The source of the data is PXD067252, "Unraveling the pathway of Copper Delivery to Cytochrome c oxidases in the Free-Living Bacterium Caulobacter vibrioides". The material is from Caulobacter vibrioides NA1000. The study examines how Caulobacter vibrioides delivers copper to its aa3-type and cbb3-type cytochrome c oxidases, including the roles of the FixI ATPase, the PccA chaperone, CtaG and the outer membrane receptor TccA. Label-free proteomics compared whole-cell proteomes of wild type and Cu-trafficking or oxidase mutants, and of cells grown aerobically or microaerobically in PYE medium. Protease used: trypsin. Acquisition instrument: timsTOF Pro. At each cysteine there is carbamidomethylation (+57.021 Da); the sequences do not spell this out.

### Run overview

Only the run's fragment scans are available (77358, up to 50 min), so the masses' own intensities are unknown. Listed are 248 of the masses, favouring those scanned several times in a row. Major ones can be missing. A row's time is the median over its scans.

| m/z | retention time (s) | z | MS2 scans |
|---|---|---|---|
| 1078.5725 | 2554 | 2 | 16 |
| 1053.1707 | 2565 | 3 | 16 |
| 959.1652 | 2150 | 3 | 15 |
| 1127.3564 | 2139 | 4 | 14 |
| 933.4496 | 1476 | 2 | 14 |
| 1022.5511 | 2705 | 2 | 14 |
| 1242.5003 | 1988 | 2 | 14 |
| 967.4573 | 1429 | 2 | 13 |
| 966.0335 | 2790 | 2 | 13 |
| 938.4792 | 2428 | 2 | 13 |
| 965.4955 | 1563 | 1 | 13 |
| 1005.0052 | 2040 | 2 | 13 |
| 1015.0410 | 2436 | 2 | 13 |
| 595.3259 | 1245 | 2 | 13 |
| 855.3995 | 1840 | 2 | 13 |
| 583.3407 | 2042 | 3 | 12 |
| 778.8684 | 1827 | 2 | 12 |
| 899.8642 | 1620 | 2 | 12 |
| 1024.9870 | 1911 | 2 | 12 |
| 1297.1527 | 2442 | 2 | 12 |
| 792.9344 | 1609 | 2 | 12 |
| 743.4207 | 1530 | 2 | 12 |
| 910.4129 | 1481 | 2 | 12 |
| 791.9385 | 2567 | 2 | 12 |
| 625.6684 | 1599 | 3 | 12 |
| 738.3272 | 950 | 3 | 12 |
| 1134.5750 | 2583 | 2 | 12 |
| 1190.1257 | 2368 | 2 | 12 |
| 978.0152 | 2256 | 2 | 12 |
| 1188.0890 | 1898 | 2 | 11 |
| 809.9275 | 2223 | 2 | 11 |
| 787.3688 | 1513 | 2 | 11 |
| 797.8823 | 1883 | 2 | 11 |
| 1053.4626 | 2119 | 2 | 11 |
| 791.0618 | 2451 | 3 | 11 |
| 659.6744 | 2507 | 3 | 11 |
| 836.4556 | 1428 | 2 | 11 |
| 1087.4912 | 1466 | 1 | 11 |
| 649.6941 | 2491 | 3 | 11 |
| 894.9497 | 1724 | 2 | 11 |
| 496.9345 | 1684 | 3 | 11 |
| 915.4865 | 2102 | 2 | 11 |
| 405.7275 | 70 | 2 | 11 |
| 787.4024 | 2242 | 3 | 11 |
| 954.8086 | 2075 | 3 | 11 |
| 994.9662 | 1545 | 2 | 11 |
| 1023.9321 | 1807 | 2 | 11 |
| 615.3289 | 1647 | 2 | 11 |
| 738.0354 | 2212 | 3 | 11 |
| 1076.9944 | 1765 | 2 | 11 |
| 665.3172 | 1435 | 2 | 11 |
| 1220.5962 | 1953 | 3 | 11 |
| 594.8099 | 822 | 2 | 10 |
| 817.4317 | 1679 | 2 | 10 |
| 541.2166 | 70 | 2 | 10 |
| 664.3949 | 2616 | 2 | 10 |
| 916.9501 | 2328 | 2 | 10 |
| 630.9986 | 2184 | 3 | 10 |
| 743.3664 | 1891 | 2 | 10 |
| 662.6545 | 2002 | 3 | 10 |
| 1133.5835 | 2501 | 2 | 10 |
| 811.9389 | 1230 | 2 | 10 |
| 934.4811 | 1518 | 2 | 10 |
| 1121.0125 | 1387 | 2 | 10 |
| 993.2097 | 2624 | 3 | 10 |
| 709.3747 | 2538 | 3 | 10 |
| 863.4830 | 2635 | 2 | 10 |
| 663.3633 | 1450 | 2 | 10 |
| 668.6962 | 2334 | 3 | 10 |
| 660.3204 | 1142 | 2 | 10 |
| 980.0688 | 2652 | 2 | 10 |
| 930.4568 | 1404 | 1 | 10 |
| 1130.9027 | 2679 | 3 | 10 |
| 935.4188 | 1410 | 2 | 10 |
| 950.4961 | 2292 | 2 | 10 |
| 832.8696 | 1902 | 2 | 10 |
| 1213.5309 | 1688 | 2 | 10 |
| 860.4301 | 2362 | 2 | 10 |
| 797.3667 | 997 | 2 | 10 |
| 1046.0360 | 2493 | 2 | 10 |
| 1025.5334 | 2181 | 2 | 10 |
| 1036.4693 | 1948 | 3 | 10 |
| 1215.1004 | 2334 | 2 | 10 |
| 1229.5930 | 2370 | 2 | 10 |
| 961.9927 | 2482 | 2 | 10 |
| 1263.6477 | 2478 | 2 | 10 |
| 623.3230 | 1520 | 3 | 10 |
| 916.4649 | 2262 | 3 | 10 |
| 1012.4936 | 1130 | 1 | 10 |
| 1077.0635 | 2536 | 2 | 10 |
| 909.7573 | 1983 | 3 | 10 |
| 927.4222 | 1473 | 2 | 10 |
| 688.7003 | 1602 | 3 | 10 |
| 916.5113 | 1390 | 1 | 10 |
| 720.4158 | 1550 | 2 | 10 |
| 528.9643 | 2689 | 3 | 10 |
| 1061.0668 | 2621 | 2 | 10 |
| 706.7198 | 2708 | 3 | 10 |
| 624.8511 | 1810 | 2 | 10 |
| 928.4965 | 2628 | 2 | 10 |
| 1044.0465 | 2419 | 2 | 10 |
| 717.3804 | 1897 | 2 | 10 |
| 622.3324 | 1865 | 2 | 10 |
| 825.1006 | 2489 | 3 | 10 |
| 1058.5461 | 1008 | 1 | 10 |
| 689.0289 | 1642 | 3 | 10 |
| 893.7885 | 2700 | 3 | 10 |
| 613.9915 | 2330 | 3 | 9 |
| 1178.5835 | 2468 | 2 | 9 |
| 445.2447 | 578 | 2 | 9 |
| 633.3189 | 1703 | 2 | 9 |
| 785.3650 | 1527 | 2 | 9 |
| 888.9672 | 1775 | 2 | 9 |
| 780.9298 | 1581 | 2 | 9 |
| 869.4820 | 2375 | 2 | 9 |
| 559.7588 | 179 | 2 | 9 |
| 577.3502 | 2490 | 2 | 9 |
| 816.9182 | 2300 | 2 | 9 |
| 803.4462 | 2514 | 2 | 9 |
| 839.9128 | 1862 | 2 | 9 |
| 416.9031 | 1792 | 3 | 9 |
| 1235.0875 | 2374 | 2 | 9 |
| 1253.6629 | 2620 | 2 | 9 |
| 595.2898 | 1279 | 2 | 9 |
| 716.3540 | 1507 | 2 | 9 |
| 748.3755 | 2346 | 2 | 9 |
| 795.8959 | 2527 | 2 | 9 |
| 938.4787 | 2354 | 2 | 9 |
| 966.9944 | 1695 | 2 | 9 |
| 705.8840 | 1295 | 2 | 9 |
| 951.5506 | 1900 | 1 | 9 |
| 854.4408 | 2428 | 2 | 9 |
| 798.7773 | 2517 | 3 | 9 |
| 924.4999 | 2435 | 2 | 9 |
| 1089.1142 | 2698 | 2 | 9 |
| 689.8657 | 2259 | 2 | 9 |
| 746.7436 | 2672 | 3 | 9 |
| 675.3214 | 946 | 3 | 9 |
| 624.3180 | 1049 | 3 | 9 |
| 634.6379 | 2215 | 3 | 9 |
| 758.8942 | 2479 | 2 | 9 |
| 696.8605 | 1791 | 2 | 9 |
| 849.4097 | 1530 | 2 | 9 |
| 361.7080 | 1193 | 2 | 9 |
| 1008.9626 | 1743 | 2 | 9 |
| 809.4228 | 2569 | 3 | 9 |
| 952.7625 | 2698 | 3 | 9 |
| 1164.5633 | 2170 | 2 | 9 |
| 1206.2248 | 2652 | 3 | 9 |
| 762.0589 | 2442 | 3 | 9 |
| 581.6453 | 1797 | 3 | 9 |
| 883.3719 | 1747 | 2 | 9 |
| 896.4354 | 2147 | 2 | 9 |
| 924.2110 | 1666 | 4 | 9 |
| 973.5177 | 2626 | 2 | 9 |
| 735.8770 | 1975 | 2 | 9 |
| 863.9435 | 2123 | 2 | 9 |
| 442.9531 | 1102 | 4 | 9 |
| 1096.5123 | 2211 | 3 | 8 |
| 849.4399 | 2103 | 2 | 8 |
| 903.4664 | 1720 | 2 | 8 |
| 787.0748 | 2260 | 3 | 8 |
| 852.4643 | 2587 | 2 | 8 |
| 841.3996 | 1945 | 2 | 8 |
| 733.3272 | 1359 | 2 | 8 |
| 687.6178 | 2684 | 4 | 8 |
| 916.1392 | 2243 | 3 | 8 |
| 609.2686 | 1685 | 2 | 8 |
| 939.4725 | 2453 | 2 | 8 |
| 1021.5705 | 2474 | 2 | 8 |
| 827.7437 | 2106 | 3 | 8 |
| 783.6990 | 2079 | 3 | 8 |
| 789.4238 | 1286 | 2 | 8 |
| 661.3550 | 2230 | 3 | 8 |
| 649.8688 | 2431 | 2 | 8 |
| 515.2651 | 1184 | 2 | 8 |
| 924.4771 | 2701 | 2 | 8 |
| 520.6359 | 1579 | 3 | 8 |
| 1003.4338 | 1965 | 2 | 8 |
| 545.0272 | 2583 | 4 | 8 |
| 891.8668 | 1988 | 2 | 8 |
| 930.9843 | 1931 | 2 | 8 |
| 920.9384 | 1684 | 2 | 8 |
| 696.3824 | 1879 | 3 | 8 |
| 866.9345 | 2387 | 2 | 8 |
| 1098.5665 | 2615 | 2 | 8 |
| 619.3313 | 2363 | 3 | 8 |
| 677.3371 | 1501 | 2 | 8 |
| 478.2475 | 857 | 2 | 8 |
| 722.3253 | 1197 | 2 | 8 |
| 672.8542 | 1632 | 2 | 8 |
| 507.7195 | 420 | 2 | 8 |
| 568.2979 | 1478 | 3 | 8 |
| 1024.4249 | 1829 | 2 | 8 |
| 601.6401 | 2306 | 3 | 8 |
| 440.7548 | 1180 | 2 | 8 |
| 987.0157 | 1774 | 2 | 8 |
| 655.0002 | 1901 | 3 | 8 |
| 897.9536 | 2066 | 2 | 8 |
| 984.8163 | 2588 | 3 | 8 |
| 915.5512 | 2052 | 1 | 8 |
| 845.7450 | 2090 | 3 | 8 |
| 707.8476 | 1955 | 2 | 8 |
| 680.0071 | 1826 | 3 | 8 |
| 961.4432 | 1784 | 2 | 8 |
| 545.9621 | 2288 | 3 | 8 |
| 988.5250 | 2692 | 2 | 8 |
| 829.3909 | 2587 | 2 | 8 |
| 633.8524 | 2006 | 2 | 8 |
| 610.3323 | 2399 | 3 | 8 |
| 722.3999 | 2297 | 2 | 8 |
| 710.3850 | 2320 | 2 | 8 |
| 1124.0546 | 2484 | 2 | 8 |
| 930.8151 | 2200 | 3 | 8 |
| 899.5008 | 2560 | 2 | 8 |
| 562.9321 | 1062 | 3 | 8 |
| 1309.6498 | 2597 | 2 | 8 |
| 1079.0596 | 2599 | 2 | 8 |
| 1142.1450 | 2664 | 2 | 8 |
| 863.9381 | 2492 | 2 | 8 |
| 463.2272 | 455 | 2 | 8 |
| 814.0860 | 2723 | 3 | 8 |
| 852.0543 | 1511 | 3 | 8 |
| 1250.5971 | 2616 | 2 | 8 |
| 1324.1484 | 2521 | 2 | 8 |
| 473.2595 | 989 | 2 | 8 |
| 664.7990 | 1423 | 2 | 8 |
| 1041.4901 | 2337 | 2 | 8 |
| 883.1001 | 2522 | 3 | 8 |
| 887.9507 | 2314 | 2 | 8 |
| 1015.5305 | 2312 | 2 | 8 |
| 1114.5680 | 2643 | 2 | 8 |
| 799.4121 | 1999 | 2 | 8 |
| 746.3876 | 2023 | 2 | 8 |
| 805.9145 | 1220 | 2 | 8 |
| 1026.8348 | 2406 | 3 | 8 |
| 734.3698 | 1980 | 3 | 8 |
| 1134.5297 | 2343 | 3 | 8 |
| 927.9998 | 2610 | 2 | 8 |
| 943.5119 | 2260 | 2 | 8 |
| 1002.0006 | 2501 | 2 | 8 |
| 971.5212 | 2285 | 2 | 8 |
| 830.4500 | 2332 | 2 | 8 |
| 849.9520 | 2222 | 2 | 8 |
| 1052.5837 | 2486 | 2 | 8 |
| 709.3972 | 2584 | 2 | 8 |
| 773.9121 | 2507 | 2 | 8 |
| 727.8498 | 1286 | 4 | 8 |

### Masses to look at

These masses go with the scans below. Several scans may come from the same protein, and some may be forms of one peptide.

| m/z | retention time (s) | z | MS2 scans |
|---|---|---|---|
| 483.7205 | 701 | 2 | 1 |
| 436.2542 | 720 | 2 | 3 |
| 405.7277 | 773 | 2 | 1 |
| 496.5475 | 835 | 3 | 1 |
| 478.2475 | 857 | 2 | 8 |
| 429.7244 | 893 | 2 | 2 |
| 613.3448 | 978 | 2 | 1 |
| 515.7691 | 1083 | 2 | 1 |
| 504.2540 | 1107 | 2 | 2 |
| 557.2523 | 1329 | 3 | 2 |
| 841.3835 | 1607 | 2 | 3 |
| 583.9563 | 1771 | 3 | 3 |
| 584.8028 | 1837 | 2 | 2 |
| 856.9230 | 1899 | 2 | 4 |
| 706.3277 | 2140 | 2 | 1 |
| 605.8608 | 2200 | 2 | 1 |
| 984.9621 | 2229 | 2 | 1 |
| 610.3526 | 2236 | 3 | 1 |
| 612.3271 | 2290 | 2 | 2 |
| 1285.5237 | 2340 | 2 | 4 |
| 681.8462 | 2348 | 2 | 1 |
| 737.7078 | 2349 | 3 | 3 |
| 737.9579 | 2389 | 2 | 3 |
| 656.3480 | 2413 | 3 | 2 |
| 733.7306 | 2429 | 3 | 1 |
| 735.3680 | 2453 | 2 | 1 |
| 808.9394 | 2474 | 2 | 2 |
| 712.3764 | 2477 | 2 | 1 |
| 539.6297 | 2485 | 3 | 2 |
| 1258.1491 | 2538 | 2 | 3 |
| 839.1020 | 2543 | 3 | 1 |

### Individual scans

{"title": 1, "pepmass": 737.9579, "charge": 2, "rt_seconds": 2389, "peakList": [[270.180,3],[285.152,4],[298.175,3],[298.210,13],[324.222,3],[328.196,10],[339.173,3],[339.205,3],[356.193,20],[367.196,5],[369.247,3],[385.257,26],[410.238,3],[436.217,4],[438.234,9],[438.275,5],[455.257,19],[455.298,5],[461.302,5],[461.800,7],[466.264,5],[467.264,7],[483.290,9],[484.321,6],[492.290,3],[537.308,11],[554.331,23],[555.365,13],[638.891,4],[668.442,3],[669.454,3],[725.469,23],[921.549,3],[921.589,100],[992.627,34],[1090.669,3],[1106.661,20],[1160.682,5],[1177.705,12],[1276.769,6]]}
Best match: VVVANAPVGLAVPIR, 0.99
What each peak is: 921.589 y9 | 992.627 y10 | 385.257 y3 | 554.331 b6 | 725.469 y7 | 1106.661 y11 | 356.193 int VANA | 555.365 y5 | 298.210 b3 | 1177.705 y12 | 537.308 b6-NH3 | 483.290 b5 | 484.321 y4 | 1276.769 y13 | 461.302 y9^2 | 466.264 b5-NH3 | 438.275 int PVGLA | 1160.682 y12-NH3 | 455.298 a5 | 638.891 y13^2 | 369.247 b4 | 1090.669 b12 | 668.442 y6 | 270.180 int VVA

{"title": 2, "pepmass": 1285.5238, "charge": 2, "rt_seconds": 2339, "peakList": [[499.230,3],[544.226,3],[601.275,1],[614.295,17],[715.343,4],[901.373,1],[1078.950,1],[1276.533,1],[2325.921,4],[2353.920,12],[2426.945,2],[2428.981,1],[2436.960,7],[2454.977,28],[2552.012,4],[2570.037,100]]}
Best match: GDLEEEIDDDEDHVDETPGGWTP, 0.90
What each peak is: 2570.037 precursor | 2454.977 b22 | 614.295 y6 | 2353.920 b21 | 2436.960 b22-H2O | 2325.921 a21 | 715.343 y7 | 499.230 y5-H2O | 544.226 b5 | 901.373 b8

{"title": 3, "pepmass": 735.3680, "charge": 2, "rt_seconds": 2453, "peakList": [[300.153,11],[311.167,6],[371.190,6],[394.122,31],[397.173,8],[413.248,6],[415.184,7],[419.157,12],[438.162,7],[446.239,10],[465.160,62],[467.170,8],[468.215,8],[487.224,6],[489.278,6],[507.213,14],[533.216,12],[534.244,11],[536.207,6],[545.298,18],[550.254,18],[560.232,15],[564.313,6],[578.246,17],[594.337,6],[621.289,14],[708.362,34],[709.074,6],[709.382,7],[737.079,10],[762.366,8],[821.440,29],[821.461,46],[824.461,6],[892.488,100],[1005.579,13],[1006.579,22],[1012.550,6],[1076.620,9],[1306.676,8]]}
Best match: YDDALALYDAALR, 0.99
What each peak is: 892.488 y8 | 465.160 b4 | 821.461 y7 | 708.362 y6 | 394.122 b3 | 550.254 a5 | 545.298 y5 | 578.246 b5 | 560.232 b5-H2O | 1005.579 y9 | 300.153 int DAL | 1076.620 y10 | 1306.676 y12 | 762.366 b7 | 415.184 int DDAL | 413.248 y4-NH3 | 371.190 int DALA

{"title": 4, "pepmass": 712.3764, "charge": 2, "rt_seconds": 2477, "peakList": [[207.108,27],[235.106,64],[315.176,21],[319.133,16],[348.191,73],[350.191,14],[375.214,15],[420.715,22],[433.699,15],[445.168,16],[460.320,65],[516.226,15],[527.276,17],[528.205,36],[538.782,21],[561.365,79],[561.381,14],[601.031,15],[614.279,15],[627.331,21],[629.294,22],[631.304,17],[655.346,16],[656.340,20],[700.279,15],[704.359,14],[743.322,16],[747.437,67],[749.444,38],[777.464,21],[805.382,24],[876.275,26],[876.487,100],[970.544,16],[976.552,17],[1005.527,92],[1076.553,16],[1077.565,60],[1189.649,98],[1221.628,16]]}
Best match: YALAEEWTTIVK, 0.99
What each peak is: 876.487 y7 | 1189.649 y10 | 1005.527 y8 | 561.365 y5 | 348.191 b3 | 747.437 y6 | 460.320 y4 | 235.106 b2 | 538.782 y9^2 | 1076.553 y9

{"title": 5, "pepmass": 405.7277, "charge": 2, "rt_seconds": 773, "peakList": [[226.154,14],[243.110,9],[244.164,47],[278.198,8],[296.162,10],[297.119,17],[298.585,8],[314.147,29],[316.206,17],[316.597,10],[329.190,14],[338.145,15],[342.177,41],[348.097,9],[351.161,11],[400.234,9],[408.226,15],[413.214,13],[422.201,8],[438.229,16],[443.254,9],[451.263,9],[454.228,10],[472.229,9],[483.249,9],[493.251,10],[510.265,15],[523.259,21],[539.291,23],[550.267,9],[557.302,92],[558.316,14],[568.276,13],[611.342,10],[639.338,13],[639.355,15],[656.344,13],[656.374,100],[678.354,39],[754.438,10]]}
Best match: GPVNQAPK, 0.99
What each peak is: 656.374 y6 | 557.302 y5 | 244.164 y2 | 342.177 int VNQ | 314.147 int NQA | 510.265 int PVNQA | 226.154 a3 | 413.214 int VNQA | 639.338 y6-NH3 | 351.161 b4-NH3 | 443.254 y4 | 550.267 b6-NH3

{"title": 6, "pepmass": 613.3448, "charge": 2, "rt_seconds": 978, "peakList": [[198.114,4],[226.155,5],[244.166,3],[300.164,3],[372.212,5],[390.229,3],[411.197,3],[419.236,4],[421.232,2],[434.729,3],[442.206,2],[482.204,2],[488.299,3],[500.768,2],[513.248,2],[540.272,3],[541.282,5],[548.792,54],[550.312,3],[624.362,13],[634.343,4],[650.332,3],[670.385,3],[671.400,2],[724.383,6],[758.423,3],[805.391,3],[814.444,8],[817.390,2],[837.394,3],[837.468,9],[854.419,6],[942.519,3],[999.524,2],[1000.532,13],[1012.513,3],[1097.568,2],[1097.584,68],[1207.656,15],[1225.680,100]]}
Best match: KPYNVHQIAR, 0.90
What each peak is: 1225.680 precursor | 1097.584 y9 | 624.362 y5 | 1000.532 y8 | 837.468 y7 | 226.155 b2 | 419.236 y7^2 | 500.768 y8^2

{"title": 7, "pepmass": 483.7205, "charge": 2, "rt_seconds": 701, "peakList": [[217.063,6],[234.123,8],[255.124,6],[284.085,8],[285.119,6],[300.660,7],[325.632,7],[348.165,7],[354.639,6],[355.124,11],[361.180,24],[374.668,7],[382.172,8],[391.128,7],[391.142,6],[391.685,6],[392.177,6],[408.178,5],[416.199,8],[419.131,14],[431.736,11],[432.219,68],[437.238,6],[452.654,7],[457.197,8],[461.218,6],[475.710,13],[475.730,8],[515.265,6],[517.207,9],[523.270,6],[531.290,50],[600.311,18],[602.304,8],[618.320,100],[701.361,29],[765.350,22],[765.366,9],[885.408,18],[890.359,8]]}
Best match: SNM[+15.9949]SVAADR, 0.99
What each peak is: 618.320 y6 | 432.219 y4 | 531.290 y5 | 701.361 y7-CH4SO | 361.180 y3 | 765.350 y7 | 600.311 y6-H2O | 419.131 b4-NH3 | 517.207 b5-H2O | 300.660 y6-H2O^2 | 374.668 y7-NH3^2 | 285.119 b3-CH4SO

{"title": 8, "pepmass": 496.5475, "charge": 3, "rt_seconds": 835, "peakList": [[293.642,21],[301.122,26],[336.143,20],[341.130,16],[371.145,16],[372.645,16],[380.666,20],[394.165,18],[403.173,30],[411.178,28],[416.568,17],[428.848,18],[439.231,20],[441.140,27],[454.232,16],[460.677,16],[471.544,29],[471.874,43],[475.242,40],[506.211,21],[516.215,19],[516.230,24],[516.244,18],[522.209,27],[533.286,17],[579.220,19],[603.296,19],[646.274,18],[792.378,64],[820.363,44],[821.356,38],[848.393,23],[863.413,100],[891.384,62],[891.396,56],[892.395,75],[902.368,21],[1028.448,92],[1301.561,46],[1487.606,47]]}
Best match: GECIHAGCQHYR, 0.99
What each peak is: 1028.448 y8 | 891.384 y7 | 1301.561 y10 | 820.363 y6 | 475.242 y3 | 411.178 int CIH | 293.642 y4-NH3^2 | 506.211 y8-NH3^2 | 603.296 y4

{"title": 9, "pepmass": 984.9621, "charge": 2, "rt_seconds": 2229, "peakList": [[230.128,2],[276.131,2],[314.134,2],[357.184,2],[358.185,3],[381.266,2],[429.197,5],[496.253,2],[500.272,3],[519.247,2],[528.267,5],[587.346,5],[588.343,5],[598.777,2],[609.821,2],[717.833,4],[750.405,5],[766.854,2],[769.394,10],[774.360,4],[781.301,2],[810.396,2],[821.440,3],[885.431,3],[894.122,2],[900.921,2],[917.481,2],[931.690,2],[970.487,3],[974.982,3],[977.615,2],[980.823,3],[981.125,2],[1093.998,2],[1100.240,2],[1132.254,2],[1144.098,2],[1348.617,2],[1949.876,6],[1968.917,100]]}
Best match: ALEDVLDEDAEHLGASER, 0.90
What each peak is: 1968.917 precursor | 769.394 y7 | 528.267 b5 | 429.197 b4 | 500.272 a5 | 885.431 b8 | 519.247 y5

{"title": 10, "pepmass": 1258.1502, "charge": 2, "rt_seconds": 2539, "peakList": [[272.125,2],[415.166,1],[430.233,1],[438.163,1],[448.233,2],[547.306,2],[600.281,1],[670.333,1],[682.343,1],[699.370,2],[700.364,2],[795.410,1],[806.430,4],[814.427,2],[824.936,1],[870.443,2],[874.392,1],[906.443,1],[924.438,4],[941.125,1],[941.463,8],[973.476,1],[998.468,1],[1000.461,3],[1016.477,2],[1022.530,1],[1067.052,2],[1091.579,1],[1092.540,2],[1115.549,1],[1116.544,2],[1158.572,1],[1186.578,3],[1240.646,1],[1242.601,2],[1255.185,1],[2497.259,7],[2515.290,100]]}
Best match: GDVLSNINGAPVTSVADVTSAVETAK, 0.90
What each peak is: 2515.290 precursor | 941.463 b10 | 924.438 b10-NH3 | 806.430 y8 | 448.233 y4 | 699.370 b7 | 870.443 b9 | 272.125 b3 | 547.306 y5 | 814.427 y17-H2O^2 | 795.410 b8-H2O | 430.233 y4-H2O | 1091.579 y11 | 1022.530 y21^2 | 682.343 b7-NH3

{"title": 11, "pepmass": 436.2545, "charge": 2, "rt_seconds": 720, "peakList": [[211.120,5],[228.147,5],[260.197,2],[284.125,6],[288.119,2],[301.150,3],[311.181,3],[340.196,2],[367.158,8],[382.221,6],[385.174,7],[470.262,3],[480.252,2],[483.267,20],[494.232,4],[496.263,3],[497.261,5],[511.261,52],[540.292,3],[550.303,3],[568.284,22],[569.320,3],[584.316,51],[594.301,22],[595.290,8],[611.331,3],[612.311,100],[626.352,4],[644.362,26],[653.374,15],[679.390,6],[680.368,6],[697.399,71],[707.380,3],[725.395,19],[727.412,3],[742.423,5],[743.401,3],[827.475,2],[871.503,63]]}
Best match: ARPGETIK, 0.99
What each peak is: 612.311 b6 | 697.399 a7 | 871.503 precursor | 511.261 b5 | 584.316 a6 | 644.362 y6 | 594.301 b6-H2O | 483.267 a5 | 725.395 b7 | 595.290 b6-NH3 | 385.174 int PGET | 284.125 int PGE | 382.221 b4 | 228.147 b2 | 211.120 b2-NH3 | 494.232 b5-NH3 | 626.352 y6-H2O | 707.380 b7-H2O | 311.181 int RPG | 260.197 y2 | 288.119 int GET

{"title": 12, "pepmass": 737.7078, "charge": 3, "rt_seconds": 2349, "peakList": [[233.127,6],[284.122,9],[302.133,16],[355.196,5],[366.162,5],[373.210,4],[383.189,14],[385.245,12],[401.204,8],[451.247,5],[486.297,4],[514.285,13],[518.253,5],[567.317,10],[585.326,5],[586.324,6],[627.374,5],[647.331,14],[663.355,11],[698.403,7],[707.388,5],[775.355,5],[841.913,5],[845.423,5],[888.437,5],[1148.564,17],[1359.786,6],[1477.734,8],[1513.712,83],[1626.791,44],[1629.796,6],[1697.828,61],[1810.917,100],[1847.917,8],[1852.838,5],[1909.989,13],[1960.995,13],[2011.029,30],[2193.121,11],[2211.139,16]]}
Best match: AETVLALPMHPYLGAEDQQK, 0.99
What each peak is: 1810.917 y16 | 1513.712 y13 | 1697.828 y15 | 1626.791 y14 | 2011.029 y18 | 1148.564 y10 | 302.133 b3 | 383.189 b4-H2O | 1909.989 y17 | 514.285 b5 | 385.245 int TVLA | 567.317 b6-H2O | 284.122 b3-H2O | 401.204 b4 | 698.403 b7 | 775.355 y7 | 518.253 y4 | 888.437 y8 | 585.326 b6 | 373.210 a4

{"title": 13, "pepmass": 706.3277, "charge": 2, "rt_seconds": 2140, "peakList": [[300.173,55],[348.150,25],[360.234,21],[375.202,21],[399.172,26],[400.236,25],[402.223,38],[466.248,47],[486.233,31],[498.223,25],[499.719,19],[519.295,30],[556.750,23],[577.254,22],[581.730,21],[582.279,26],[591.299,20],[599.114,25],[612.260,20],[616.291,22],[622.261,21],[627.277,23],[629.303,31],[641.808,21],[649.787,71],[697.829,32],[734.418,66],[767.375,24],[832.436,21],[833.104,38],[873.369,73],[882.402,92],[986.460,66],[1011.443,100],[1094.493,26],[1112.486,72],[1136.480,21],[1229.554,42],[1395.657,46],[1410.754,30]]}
Best match: LWTEDSVDFSGR, 0.99
What each peak is: 1011.443 y9 | 882.402 y8 | 1112.486 y10 | 649.787 y11^2 | 300.173 b2 | 466.248 y4 | 767.375 y7 | 556.750 y10^2 | 627.277 b5-H2O

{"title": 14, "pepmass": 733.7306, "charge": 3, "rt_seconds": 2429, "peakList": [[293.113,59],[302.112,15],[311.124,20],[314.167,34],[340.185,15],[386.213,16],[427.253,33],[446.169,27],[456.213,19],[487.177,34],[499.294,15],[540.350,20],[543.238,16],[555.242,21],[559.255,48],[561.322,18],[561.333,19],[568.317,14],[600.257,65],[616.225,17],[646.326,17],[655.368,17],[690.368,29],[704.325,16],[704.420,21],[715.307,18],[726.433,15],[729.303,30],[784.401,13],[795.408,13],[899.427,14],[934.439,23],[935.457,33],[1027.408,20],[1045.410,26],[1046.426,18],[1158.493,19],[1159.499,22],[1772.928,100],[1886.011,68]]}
Best match: AEILALNKIDALDEETLAEK, 0.90
What each peak is: 1772.928 y16 | 1886.011 y17 | 314.167 b3 | 427.253 b4 | 690.368 y6 | 934.439 y8 | 561.322 y5 | 568.317 b11-NH3^2

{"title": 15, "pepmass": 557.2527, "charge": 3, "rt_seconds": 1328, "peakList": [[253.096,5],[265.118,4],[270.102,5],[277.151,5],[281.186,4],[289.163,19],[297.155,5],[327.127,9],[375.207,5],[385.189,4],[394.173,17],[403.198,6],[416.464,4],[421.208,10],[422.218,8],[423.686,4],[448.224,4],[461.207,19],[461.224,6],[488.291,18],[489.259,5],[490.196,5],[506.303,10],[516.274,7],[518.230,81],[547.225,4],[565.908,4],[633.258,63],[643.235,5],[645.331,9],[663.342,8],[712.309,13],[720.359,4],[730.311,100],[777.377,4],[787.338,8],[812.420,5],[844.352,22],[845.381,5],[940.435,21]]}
Best match: EKYIEYGGPDGGDGGR, 0.99
What each peak is: 730.311 y8 | 518.230 y6 | 633.258 y7 | 844.352 y10 | 940.435 b8 | 289.163 y3 | 461.207 y5 | 394.173 y9^2 | 712.309 y8-H2O | 421.208 b3 | 645.331 b5-H2O | 327.127 int GGPD | 787.338 y9 | 663.342 b5 | 516.274 b4-H2O | 403.198 b3-H2O

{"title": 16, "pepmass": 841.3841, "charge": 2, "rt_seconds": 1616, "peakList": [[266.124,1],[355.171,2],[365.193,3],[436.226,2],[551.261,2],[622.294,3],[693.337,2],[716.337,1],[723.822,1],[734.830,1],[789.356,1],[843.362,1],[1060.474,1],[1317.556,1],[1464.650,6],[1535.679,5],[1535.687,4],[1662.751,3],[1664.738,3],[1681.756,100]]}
Best match: HGAVADAAEAEASFHAQ, 0.99
What each peak is: 1681.756 precursor | 1464.650 b15 | 1535.687 b16 | 622.294 b7 | 365.193 b4 | 551.261 b6 | 693.337 b8 | 355.171 y3 | 436.226 b5 | 843.362 y8-NH3 | 1060.474 y10 | 1317.556 y13 | 789.356 y7 | 266.124 b3 | 723.822 b15-H2O^2

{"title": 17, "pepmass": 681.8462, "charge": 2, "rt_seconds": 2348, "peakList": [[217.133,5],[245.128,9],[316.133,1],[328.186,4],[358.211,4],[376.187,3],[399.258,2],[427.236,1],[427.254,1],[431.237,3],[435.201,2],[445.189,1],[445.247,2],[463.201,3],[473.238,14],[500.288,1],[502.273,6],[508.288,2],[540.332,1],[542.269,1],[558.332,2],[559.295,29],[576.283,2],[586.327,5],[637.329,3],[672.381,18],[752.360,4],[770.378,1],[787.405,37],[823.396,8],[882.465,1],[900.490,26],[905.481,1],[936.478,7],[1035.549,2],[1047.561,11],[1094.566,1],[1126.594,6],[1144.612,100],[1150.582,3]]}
Best match: SMPFIDLGAQQR, 0.99
What each peak is: 1144.612 y10 | 787.405 y7 | 559.295 y5 | 900.490 y8 | 672.381 y6 | 473.238 int PFID | 1047.561 y9 | 245.128 int PF | 502.273 y4 | 1126.594 y10-H2O | 586.327 int PFIDL | 217.133 int PF-CO | 358.211 int PFI | 431.237 y3 | 463.201 b4 | 376.187 int FID | 576.283 b5 | 445.189 b4-H2O | 542.269 y5-NH3 | 770.378 y7-NH3 | 316.133 b3
Likely co-fragmented peptide: VLDVLADEGYIR [z=2] - 328.186 b3 | 427.254 b4 | 508.288 y4 | 637.329 y5 | 752.360 y6 | 823.396 y7 | 936.478 y8 | 1035.549 y9 | 1150.582 y10

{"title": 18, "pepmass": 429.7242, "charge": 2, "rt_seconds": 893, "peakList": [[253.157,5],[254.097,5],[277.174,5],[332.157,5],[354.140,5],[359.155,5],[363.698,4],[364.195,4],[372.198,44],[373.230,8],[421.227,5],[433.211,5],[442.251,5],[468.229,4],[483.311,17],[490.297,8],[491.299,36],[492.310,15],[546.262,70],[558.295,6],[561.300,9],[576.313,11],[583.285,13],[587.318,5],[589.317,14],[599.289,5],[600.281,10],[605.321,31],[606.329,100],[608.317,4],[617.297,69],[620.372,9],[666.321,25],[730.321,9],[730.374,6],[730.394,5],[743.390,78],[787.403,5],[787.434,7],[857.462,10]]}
Best match: AGLADGGAAR, 0.90
What each peak is: 546.262 y6 | 617.297 y7 | 666.321 b9-H2O | 600.281 y7-NH3 | 787.403 y9 | 730.394 y8 | 599.289 y7-H2O

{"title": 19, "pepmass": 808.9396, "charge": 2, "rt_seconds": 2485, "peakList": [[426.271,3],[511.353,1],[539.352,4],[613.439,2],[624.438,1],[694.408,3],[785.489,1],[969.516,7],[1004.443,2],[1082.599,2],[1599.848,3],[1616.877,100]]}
Best match: NDREFAVGDILVLR, 0.60
What each peak is: 1616.877 precursor | 694.408 y12^2 | 613.439 y5 | 1004.443 b9 | 785.489 y7

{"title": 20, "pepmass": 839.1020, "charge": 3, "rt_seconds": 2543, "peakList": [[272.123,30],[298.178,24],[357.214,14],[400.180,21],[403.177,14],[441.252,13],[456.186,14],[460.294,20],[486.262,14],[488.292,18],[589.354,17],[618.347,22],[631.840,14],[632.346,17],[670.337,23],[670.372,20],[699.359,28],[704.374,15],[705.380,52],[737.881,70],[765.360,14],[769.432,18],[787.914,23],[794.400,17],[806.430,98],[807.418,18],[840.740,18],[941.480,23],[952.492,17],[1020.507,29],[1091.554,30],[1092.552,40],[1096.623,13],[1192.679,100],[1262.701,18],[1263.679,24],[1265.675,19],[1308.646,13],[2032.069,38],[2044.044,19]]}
Same neutral mass as scan 10, in a different charge state and at about the same time. Recurring here: that scan's b3, b7, b10 and y8.
Best match: GDVLSNINGAPVTSVADVTSAVETAK, 0.90
What each peak is: 806.430 y8 | 705.380 y7 | 1092.552 y11 M+1 | 272.123 b3 | 1091.554 y11 | 1020.507 y10 | 699.359 b7 | 941.480 b10 | 787.914 y16^2 | 618.347 y6 | 2044.044 y21 | 1308.646 b14-NH3

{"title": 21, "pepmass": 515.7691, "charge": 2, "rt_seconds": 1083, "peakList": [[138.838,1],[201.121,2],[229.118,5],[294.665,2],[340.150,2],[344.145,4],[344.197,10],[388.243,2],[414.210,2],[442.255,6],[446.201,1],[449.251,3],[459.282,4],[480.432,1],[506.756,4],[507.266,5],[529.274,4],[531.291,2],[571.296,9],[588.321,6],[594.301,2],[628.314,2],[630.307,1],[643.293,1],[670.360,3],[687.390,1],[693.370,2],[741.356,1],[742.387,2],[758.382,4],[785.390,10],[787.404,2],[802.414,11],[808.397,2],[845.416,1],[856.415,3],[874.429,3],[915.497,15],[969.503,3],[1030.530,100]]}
Best match: DIDVEAGRR, 0.99
What each peak is: 1030.530 precursor | 915.497 y8 | 802.414 y7 | 785.390 y7-NH3 | 344.197 y6^2 | 571.296 y5-NH3 | 588.321 y5 | 442.255 y4-NH3 | 229.118 b2 | 459.282 y4 | 344.145 b3 | 506.756 precursor-H2O^2 | 449.251 y8-H2O^2 | 670.360 y6-NH3 | 856.415 b8 | 201.121 a2 | 388.243 y3 | 294.665 y5^2 | 414.210 int EAGR | 687.390 y6 | 643.293 b6

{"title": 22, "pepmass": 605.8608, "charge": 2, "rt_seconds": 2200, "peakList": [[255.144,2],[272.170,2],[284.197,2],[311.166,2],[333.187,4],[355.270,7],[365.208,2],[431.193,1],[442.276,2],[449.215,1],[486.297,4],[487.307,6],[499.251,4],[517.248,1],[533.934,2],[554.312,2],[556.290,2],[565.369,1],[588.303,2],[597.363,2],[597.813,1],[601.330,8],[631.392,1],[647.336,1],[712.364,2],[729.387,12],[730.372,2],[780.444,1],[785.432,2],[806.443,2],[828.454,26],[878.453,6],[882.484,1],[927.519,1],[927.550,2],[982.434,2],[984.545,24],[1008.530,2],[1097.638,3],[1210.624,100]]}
Best match: LIGVVQDITPR, 0.99
What each peak is: 828.454 y7 | 984.545 y9 | 729.387 y6 | 601.330 y5 | 486.297 y4 | 1097.638 y10 | 284.197 b3 | 272.170 y2 | 255.144 y2-NH3 | 712.364 y6-NH3 | 927.519 y8

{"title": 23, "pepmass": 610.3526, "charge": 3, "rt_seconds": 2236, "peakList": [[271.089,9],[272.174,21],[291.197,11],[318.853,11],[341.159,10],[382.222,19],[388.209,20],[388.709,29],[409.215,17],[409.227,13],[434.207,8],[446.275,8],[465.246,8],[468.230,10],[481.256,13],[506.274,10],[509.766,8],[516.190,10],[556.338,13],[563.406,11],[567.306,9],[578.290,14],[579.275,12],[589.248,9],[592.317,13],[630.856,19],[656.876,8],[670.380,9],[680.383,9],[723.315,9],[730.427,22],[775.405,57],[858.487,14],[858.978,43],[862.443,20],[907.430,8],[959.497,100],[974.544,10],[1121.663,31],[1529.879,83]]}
Best match: IWATVHPLLQNPAVAAK, 0.90
What each peak is: 1529.879 y15 | 1121.663 y11 | 272.174 a2 | 409.215 int ATVH | 858.487 y16^2 | 556.338 y6 | 670.380 y7

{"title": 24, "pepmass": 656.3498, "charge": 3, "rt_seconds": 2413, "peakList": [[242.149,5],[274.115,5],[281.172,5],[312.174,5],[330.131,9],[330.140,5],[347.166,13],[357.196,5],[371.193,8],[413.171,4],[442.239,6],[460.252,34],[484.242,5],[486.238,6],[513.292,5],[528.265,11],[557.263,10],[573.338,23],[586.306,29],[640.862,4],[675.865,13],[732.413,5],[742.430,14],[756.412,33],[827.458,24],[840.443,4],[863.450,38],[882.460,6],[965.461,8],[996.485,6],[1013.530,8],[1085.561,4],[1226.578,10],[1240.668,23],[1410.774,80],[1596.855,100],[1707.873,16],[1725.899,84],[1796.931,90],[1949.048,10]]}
Best match: GLAEWGLRPDEAVIIGDR, 0.99
What each peak is: 1596.855 y14 | 1796.931 y16 | 1725.899 y15 | 1410.774 y13 | 863.450 y15^2 | 460.252 y4 | 573.338 y5 | 1240.668 y11 | 1707.873 y15-H2O | 347.166 y3 | 557.263 b5 | 371.193 b4 | 486.238 int EWGL | 442.239 b8^2 | 242.149 b3 | 513.292 int WGLR | 330.140 y3-NH3

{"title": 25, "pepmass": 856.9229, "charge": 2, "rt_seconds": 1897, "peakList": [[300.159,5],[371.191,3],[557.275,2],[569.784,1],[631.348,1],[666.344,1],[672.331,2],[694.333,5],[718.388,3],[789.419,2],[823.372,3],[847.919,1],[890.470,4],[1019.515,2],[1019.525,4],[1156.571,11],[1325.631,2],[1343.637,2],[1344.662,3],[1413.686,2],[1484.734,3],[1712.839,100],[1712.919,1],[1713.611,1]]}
Best match: DLAAWHETASANASLR, 0.99
What each peak is: 1712.839 precursor | 1156.571 y11 | 300.159 b3 | 694.333 b6 | 890.470 y9 | 823.372 b7 | 1484.734 y14 | 718.388 y7 | 371.191 b4 | 1413.686 y13 | 789.419 y8 | 1019.515 y10 | 557.275 b5 | 1325.631 y12-NH3 | 631.348 y6 | 847.919 precursor-H2O^2 | 569.784 y11-H2O^2

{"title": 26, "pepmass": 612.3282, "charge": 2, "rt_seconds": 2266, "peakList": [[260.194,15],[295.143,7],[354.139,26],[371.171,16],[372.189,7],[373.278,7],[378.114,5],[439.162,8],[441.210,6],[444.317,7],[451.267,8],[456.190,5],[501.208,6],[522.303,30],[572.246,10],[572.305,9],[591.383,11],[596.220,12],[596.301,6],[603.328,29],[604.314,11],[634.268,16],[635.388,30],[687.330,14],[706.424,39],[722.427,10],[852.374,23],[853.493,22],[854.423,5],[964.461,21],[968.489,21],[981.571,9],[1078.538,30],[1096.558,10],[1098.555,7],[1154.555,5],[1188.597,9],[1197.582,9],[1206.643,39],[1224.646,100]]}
Best match: QNQFALAYLR, 0.99
What each peak is: 706.424 y6 | 635.388 y5 | 522.303 y4 | 603.328 precursor-H2O^2 | 354.139 b3-NH3 | 853.493 y7 | 371.171 b3 | 572.246 b5-NH3 | 451.267 y3 | 501.208 b4-NH3
Likely co-fragmented peptide: KQDMMFAILK [z=2] - 372.189 b3 | 444.317 y4 | 591.383 y5 | 634.268 b5 | 722.427 y6 | 852.374 b7 | 968.489 y8 | 1078.538 b9 | 1096.558 y9

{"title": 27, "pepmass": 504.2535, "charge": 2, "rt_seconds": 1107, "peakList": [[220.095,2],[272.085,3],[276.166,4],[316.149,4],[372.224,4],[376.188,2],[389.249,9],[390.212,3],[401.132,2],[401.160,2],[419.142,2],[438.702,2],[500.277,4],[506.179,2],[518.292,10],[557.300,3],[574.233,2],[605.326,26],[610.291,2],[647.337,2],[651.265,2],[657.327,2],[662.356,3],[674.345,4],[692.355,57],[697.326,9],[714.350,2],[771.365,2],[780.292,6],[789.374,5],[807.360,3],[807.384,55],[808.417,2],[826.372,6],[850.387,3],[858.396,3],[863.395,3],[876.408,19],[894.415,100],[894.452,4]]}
Best match: ISDSSELTR, 0.99
What each peak is: 894.415 y8 | 692.355 y6 | 807.384 y7 | 605.326 y5 | 876.408 y8-H2O | 518.292 y4 | 389.249 y3 | 789.374 y7-H2O | 372.224 y3-NH3 | 316.149 b3 | 500.277 y4-H2O | 674.345 y6-H2O | 276.166 y2 | 419.142 int DSSE | 438.702 y8-H2O^2

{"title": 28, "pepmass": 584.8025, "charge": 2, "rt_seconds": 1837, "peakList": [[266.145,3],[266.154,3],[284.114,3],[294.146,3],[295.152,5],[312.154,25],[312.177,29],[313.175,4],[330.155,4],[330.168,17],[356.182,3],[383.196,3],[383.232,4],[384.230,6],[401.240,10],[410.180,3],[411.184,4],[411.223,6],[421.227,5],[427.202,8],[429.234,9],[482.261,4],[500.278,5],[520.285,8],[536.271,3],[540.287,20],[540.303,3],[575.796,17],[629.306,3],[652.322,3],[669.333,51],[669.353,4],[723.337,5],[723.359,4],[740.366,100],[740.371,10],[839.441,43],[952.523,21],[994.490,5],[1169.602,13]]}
Best match: ESLVAELDHR, 0.99
What each peak is: 740.366 y6 | 669.333 y5 | 839.441 y7 | 312.177 y2 | 312.154 b3-H2O | 952.523 y8 | 540.287 y4 | 575.796 precursor-H2O^2 | 330.168 b3 | 401.240 a4 | 429.234 b4 | 427.202 y3 | 520.285 y9^2 | 411.223 b4-H2O | 723.337 y6-NH3 | 295.152 y2-NH3 | 500.278 b5 | 994.490 b9 | 482.261 b5-H2O | 410.180 y3-NH3 | 629.306 b6

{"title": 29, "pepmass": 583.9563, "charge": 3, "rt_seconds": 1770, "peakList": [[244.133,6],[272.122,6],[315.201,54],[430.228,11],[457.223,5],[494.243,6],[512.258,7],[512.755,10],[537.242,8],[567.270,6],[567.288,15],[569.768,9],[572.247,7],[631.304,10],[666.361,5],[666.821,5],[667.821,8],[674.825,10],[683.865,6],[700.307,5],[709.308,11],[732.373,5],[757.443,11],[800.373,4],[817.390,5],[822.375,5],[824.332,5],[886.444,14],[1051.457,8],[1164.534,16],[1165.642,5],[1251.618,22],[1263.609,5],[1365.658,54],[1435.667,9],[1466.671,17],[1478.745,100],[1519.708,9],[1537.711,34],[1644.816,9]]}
Best match: DGVLNIDHGYVHDPAK, 0.99
What each peak is: 1478.745 y13 | 1365.658 y12 | 315.201 y3 | 1251.618 y11 | 567.288 y5 | 886.444 y8 | 430.228 y4 | 674.825 y12-NH3^2 | 569.768 y10^2 | 1435.667 b13 | 512.258 y9^2 | 272.122 b3 | 244.133 a3 | 457.223 int HGYV | 666.361 y6

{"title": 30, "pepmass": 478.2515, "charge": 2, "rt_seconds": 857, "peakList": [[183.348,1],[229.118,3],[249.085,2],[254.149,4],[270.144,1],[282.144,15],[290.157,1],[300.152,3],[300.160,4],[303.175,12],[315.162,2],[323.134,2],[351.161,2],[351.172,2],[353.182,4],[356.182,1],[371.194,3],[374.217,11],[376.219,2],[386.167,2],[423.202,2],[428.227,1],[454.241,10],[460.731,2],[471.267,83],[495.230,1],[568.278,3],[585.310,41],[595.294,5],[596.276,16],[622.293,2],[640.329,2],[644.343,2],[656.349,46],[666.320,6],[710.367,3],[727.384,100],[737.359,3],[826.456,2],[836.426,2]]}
Best match: EVAANPAQR, 0.99
What each peak is: 727.384 y7 | 471.267 y4 | 656.349 y6 | 585.310 y5 | 282.144 b3-H2O | 303.175 y2 | 374.217 y3 | 454.241 y4-NH3 | 353.182 b4-H2O | 568.278 y5-NH3 | 300.152 b3 | 710.367 y7-NH3 | 371.194 b4 | 229.118 b2 | 826.456 y8

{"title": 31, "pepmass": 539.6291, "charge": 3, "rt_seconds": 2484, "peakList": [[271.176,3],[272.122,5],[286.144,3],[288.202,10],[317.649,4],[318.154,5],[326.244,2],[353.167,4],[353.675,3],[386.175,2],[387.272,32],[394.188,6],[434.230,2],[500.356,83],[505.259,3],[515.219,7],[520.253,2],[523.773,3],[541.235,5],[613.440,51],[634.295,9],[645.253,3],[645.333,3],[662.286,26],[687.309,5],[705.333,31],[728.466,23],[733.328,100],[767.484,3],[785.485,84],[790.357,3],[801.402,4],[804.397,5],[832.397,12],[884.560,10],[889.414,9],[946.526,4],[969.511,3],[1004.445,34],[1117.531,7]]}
Best match: NDREFAVGDILVLR, 0.99
What each peak is: 733.328 b6 | 785.485 y7 | 500.356 y4 | 613.440 y5 | 1004.445 b9 | 387.272 y3 | 705.333 a6 | 662.286 b5 | 728.466 y6 | 832.397 b7 | 884.560 y8 | 288.202 y2 | 889.414 b8 | 634.295 a5 | 1117.531 b10 | 515.219 b4 | 804.397 a7 | 272.122 int VGD | 271.176 y2-NH3 | 645.253 b5-NH3 | 767.484 y7-H2O | 386.175 b3 | 326.244 int ILV

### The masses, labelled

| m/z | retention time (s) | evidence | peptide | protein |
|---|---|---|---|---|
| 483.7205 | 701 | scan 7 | SNM[+15.9949]SVAADR | ASC-1 homology domain protein (A0A0H3C5L6) |
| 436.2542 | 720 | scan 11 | ARPGETIK | DegP/HtrA-family serine protease (A0A0H3CA51) |
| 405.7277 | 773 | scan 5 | GPVNQAPK | cgtA |
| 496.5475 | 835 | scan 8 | GECIHAGCQHYR | ATP-dependent DNA helicase (A0A290MW71) |
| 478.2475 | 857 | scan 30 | EVAANPAQR | Uncharacterized protein (A0A0H3C615) |
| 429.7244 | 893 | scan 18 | AGLADGGAAR | a variant or close relative of ATP-dependent DNA helicase (A0A290MW71) |
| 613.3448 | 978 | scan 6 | KPYNVHQIAR | histidine kinase (A0A0H3CCT3) |
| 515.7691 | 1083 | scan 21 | DIDVEAGRR | D,D-heptose 1,7-bisphosphate phosphatase (A0A0H3CCB7) |
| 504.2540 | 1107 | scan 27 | ISDSSELTR | DegP/HtrA-family serine protease (A0A0H3CA51) |
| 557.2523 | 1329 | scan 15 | EKYIEYGGPDGGDGGR | cgtA |
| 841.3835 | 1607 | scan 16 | HGAVADAAEAEASFHAQ | ASC-1 homology domain protein (A0A0H3C5L6) |
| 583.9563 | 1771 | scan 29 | DGVLNIDHGYVHDPAK | D,D-heptose 1,7-bisphosphate phosphatase (A0A0H3CCB7) |
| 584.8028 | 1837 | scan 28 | ESLVAELDHR | histidine kinase (A0A0H3CCT3) |
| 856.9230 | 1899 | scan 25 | DLAAWHETASANASLR | ASC-1 homology domain protein (A0A0H3C5L6) |
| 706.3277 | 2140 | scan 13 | LWTEDSVDFSGR | Alkanesulfonate monooxygenase (A0A0H3C8Y1) |
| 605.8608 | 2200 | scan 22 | LIGVVQDITPR | histidine kinase (A0A0H3CCT3) |
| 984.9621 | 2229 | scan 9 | ALEDVLDEDAEHLGASER | ATP-dependent DNA helicase (A0A290MW71) |
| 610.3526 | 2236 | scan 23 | IWATVHPLLQNPAVAAK | Alkanesulfonate monooxygenase (A0A0H3C8Y1) |
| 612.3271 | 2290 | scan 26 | QNQFALAYLR | Tetratricopeptide repeat family protein (A0A0H3C996) |
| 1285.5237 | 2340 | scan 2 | GDLEEEIDDDEDHVDETPGGWTP | cgtA |
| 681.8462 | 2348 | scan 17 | SMPFIDLGAQQR | 3-amino-5-hydroxybenzoic acid synthase family (A0A0H3CCY7) |
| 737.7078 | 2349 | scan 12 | AETVLALPMHPYLGAEDQQK | 3-amino-5-hydroxybenzoic acid synthase family (A0A0H3CCY7) |
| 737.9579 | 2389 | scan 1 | VVVANAPVGLAVPIR | histidine kinase (A0A0H3CCT3) |
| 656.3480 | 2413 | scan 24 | GLAEWGLRPDEAVIIGDR | D,D-heptose 1,7-bisphosphate phosphatase (A0A0H3CCB7) |
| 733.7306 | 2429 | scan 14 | AEILALNKIDALDEETLAEK | cgtA |
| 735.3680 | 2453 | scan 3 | YDDALALYDAALR | Tetratricopeptide repeat family protein (A0A0H3C996) |
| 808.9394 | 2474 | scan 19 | NDREFAVGDILVLR (uncertain) | ASC-1 homology domain protein (A0A0H3C5L6), if the peptide is right |
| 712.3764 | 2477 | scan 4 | YALAEEWTTIVK | Alkanesulfonate monooxygenase (A0A0H3C8Y1) |
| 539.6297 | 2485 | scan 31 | NDREFAVGDILVLR | ASC-1 homology domain protein (A0A0H3C5L6) |
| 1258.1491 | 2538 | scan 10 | GDVLSNINGAPVTSVADVTSAVETAK | DegP/HtrA-family serine protease (A0A0H3CA51) |
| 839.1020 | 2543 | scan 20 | GDVLSNINGAPVTSVADVTSAVETAK | DegP/HtrA-family serine protease (A0A0H3CA51) |

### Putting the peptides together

- Scans 1, 6, 22 and 28: 4 peptides of histidine kinase (CCNA_03675, A0A0H3CCT3). These scans cover residues 84-98, 259-269, 277-286 and 594-603 of its 612 residues.
- Scans 2, 5, 14 and 15: 4 peptides of GTPase Obg/CgtA (cgtA, B8GYI7). These scans cover residues 26-41, 132-139, 274-293 and 332-354 of its 354 residues.
- Scans 3 and 26: 2 peptides of Tetratricopeptide repeat family protein (CCNA_01396, A0A0H3C996). These scans cover residues 230-242 and 289-298 of its 576 residues.
- Scans 4, 13 and 23: 3 peptides of Alkanesulfonate monooxygenase (CCNA_01227, A0A0H3C8Y1). These scans cover residues 92-108, 150-161 and 163-174 of its 355 residues.
- Scans 7, 16, 25 and 31: 4 peptides of ASC-1 homology domain protein (CCNA_00804, A0A0H3C5L6). These scans cover residues 28-41, 99-114 and 128-153 of its 161 residues. Scan 19 may belong here too.
- Scans 8, 9 and 18: 3 peptides of ATP-dependent DNA helicase (CA606_03285, A0A290MW71) or of its close relatives.
- Scans 10, 11, 20 and 27: 3 peptides of DegP/HtrA-family serine protease (CCNA_02846, A0A0H3CA51). These scans cover residues 364-372, 377-384 and 479-504 of its 530 residues.
- Scans 12 and 17: 2 peptides of 3-amino-5-hydroxybenzoic acid synthase family (CCNA_03726, A0A0H3CCY7). These scans cover residues 2-13 and 357-376 of its 386 residues.
- Scans 21, 24 and 29: 3 peptides of D,D-heptose 1,7-bisphosphate phosphatase (CCNA_03731, A0A0H3CCB7). These scans cover residues 18-33 and 126-152 of its 181 residues.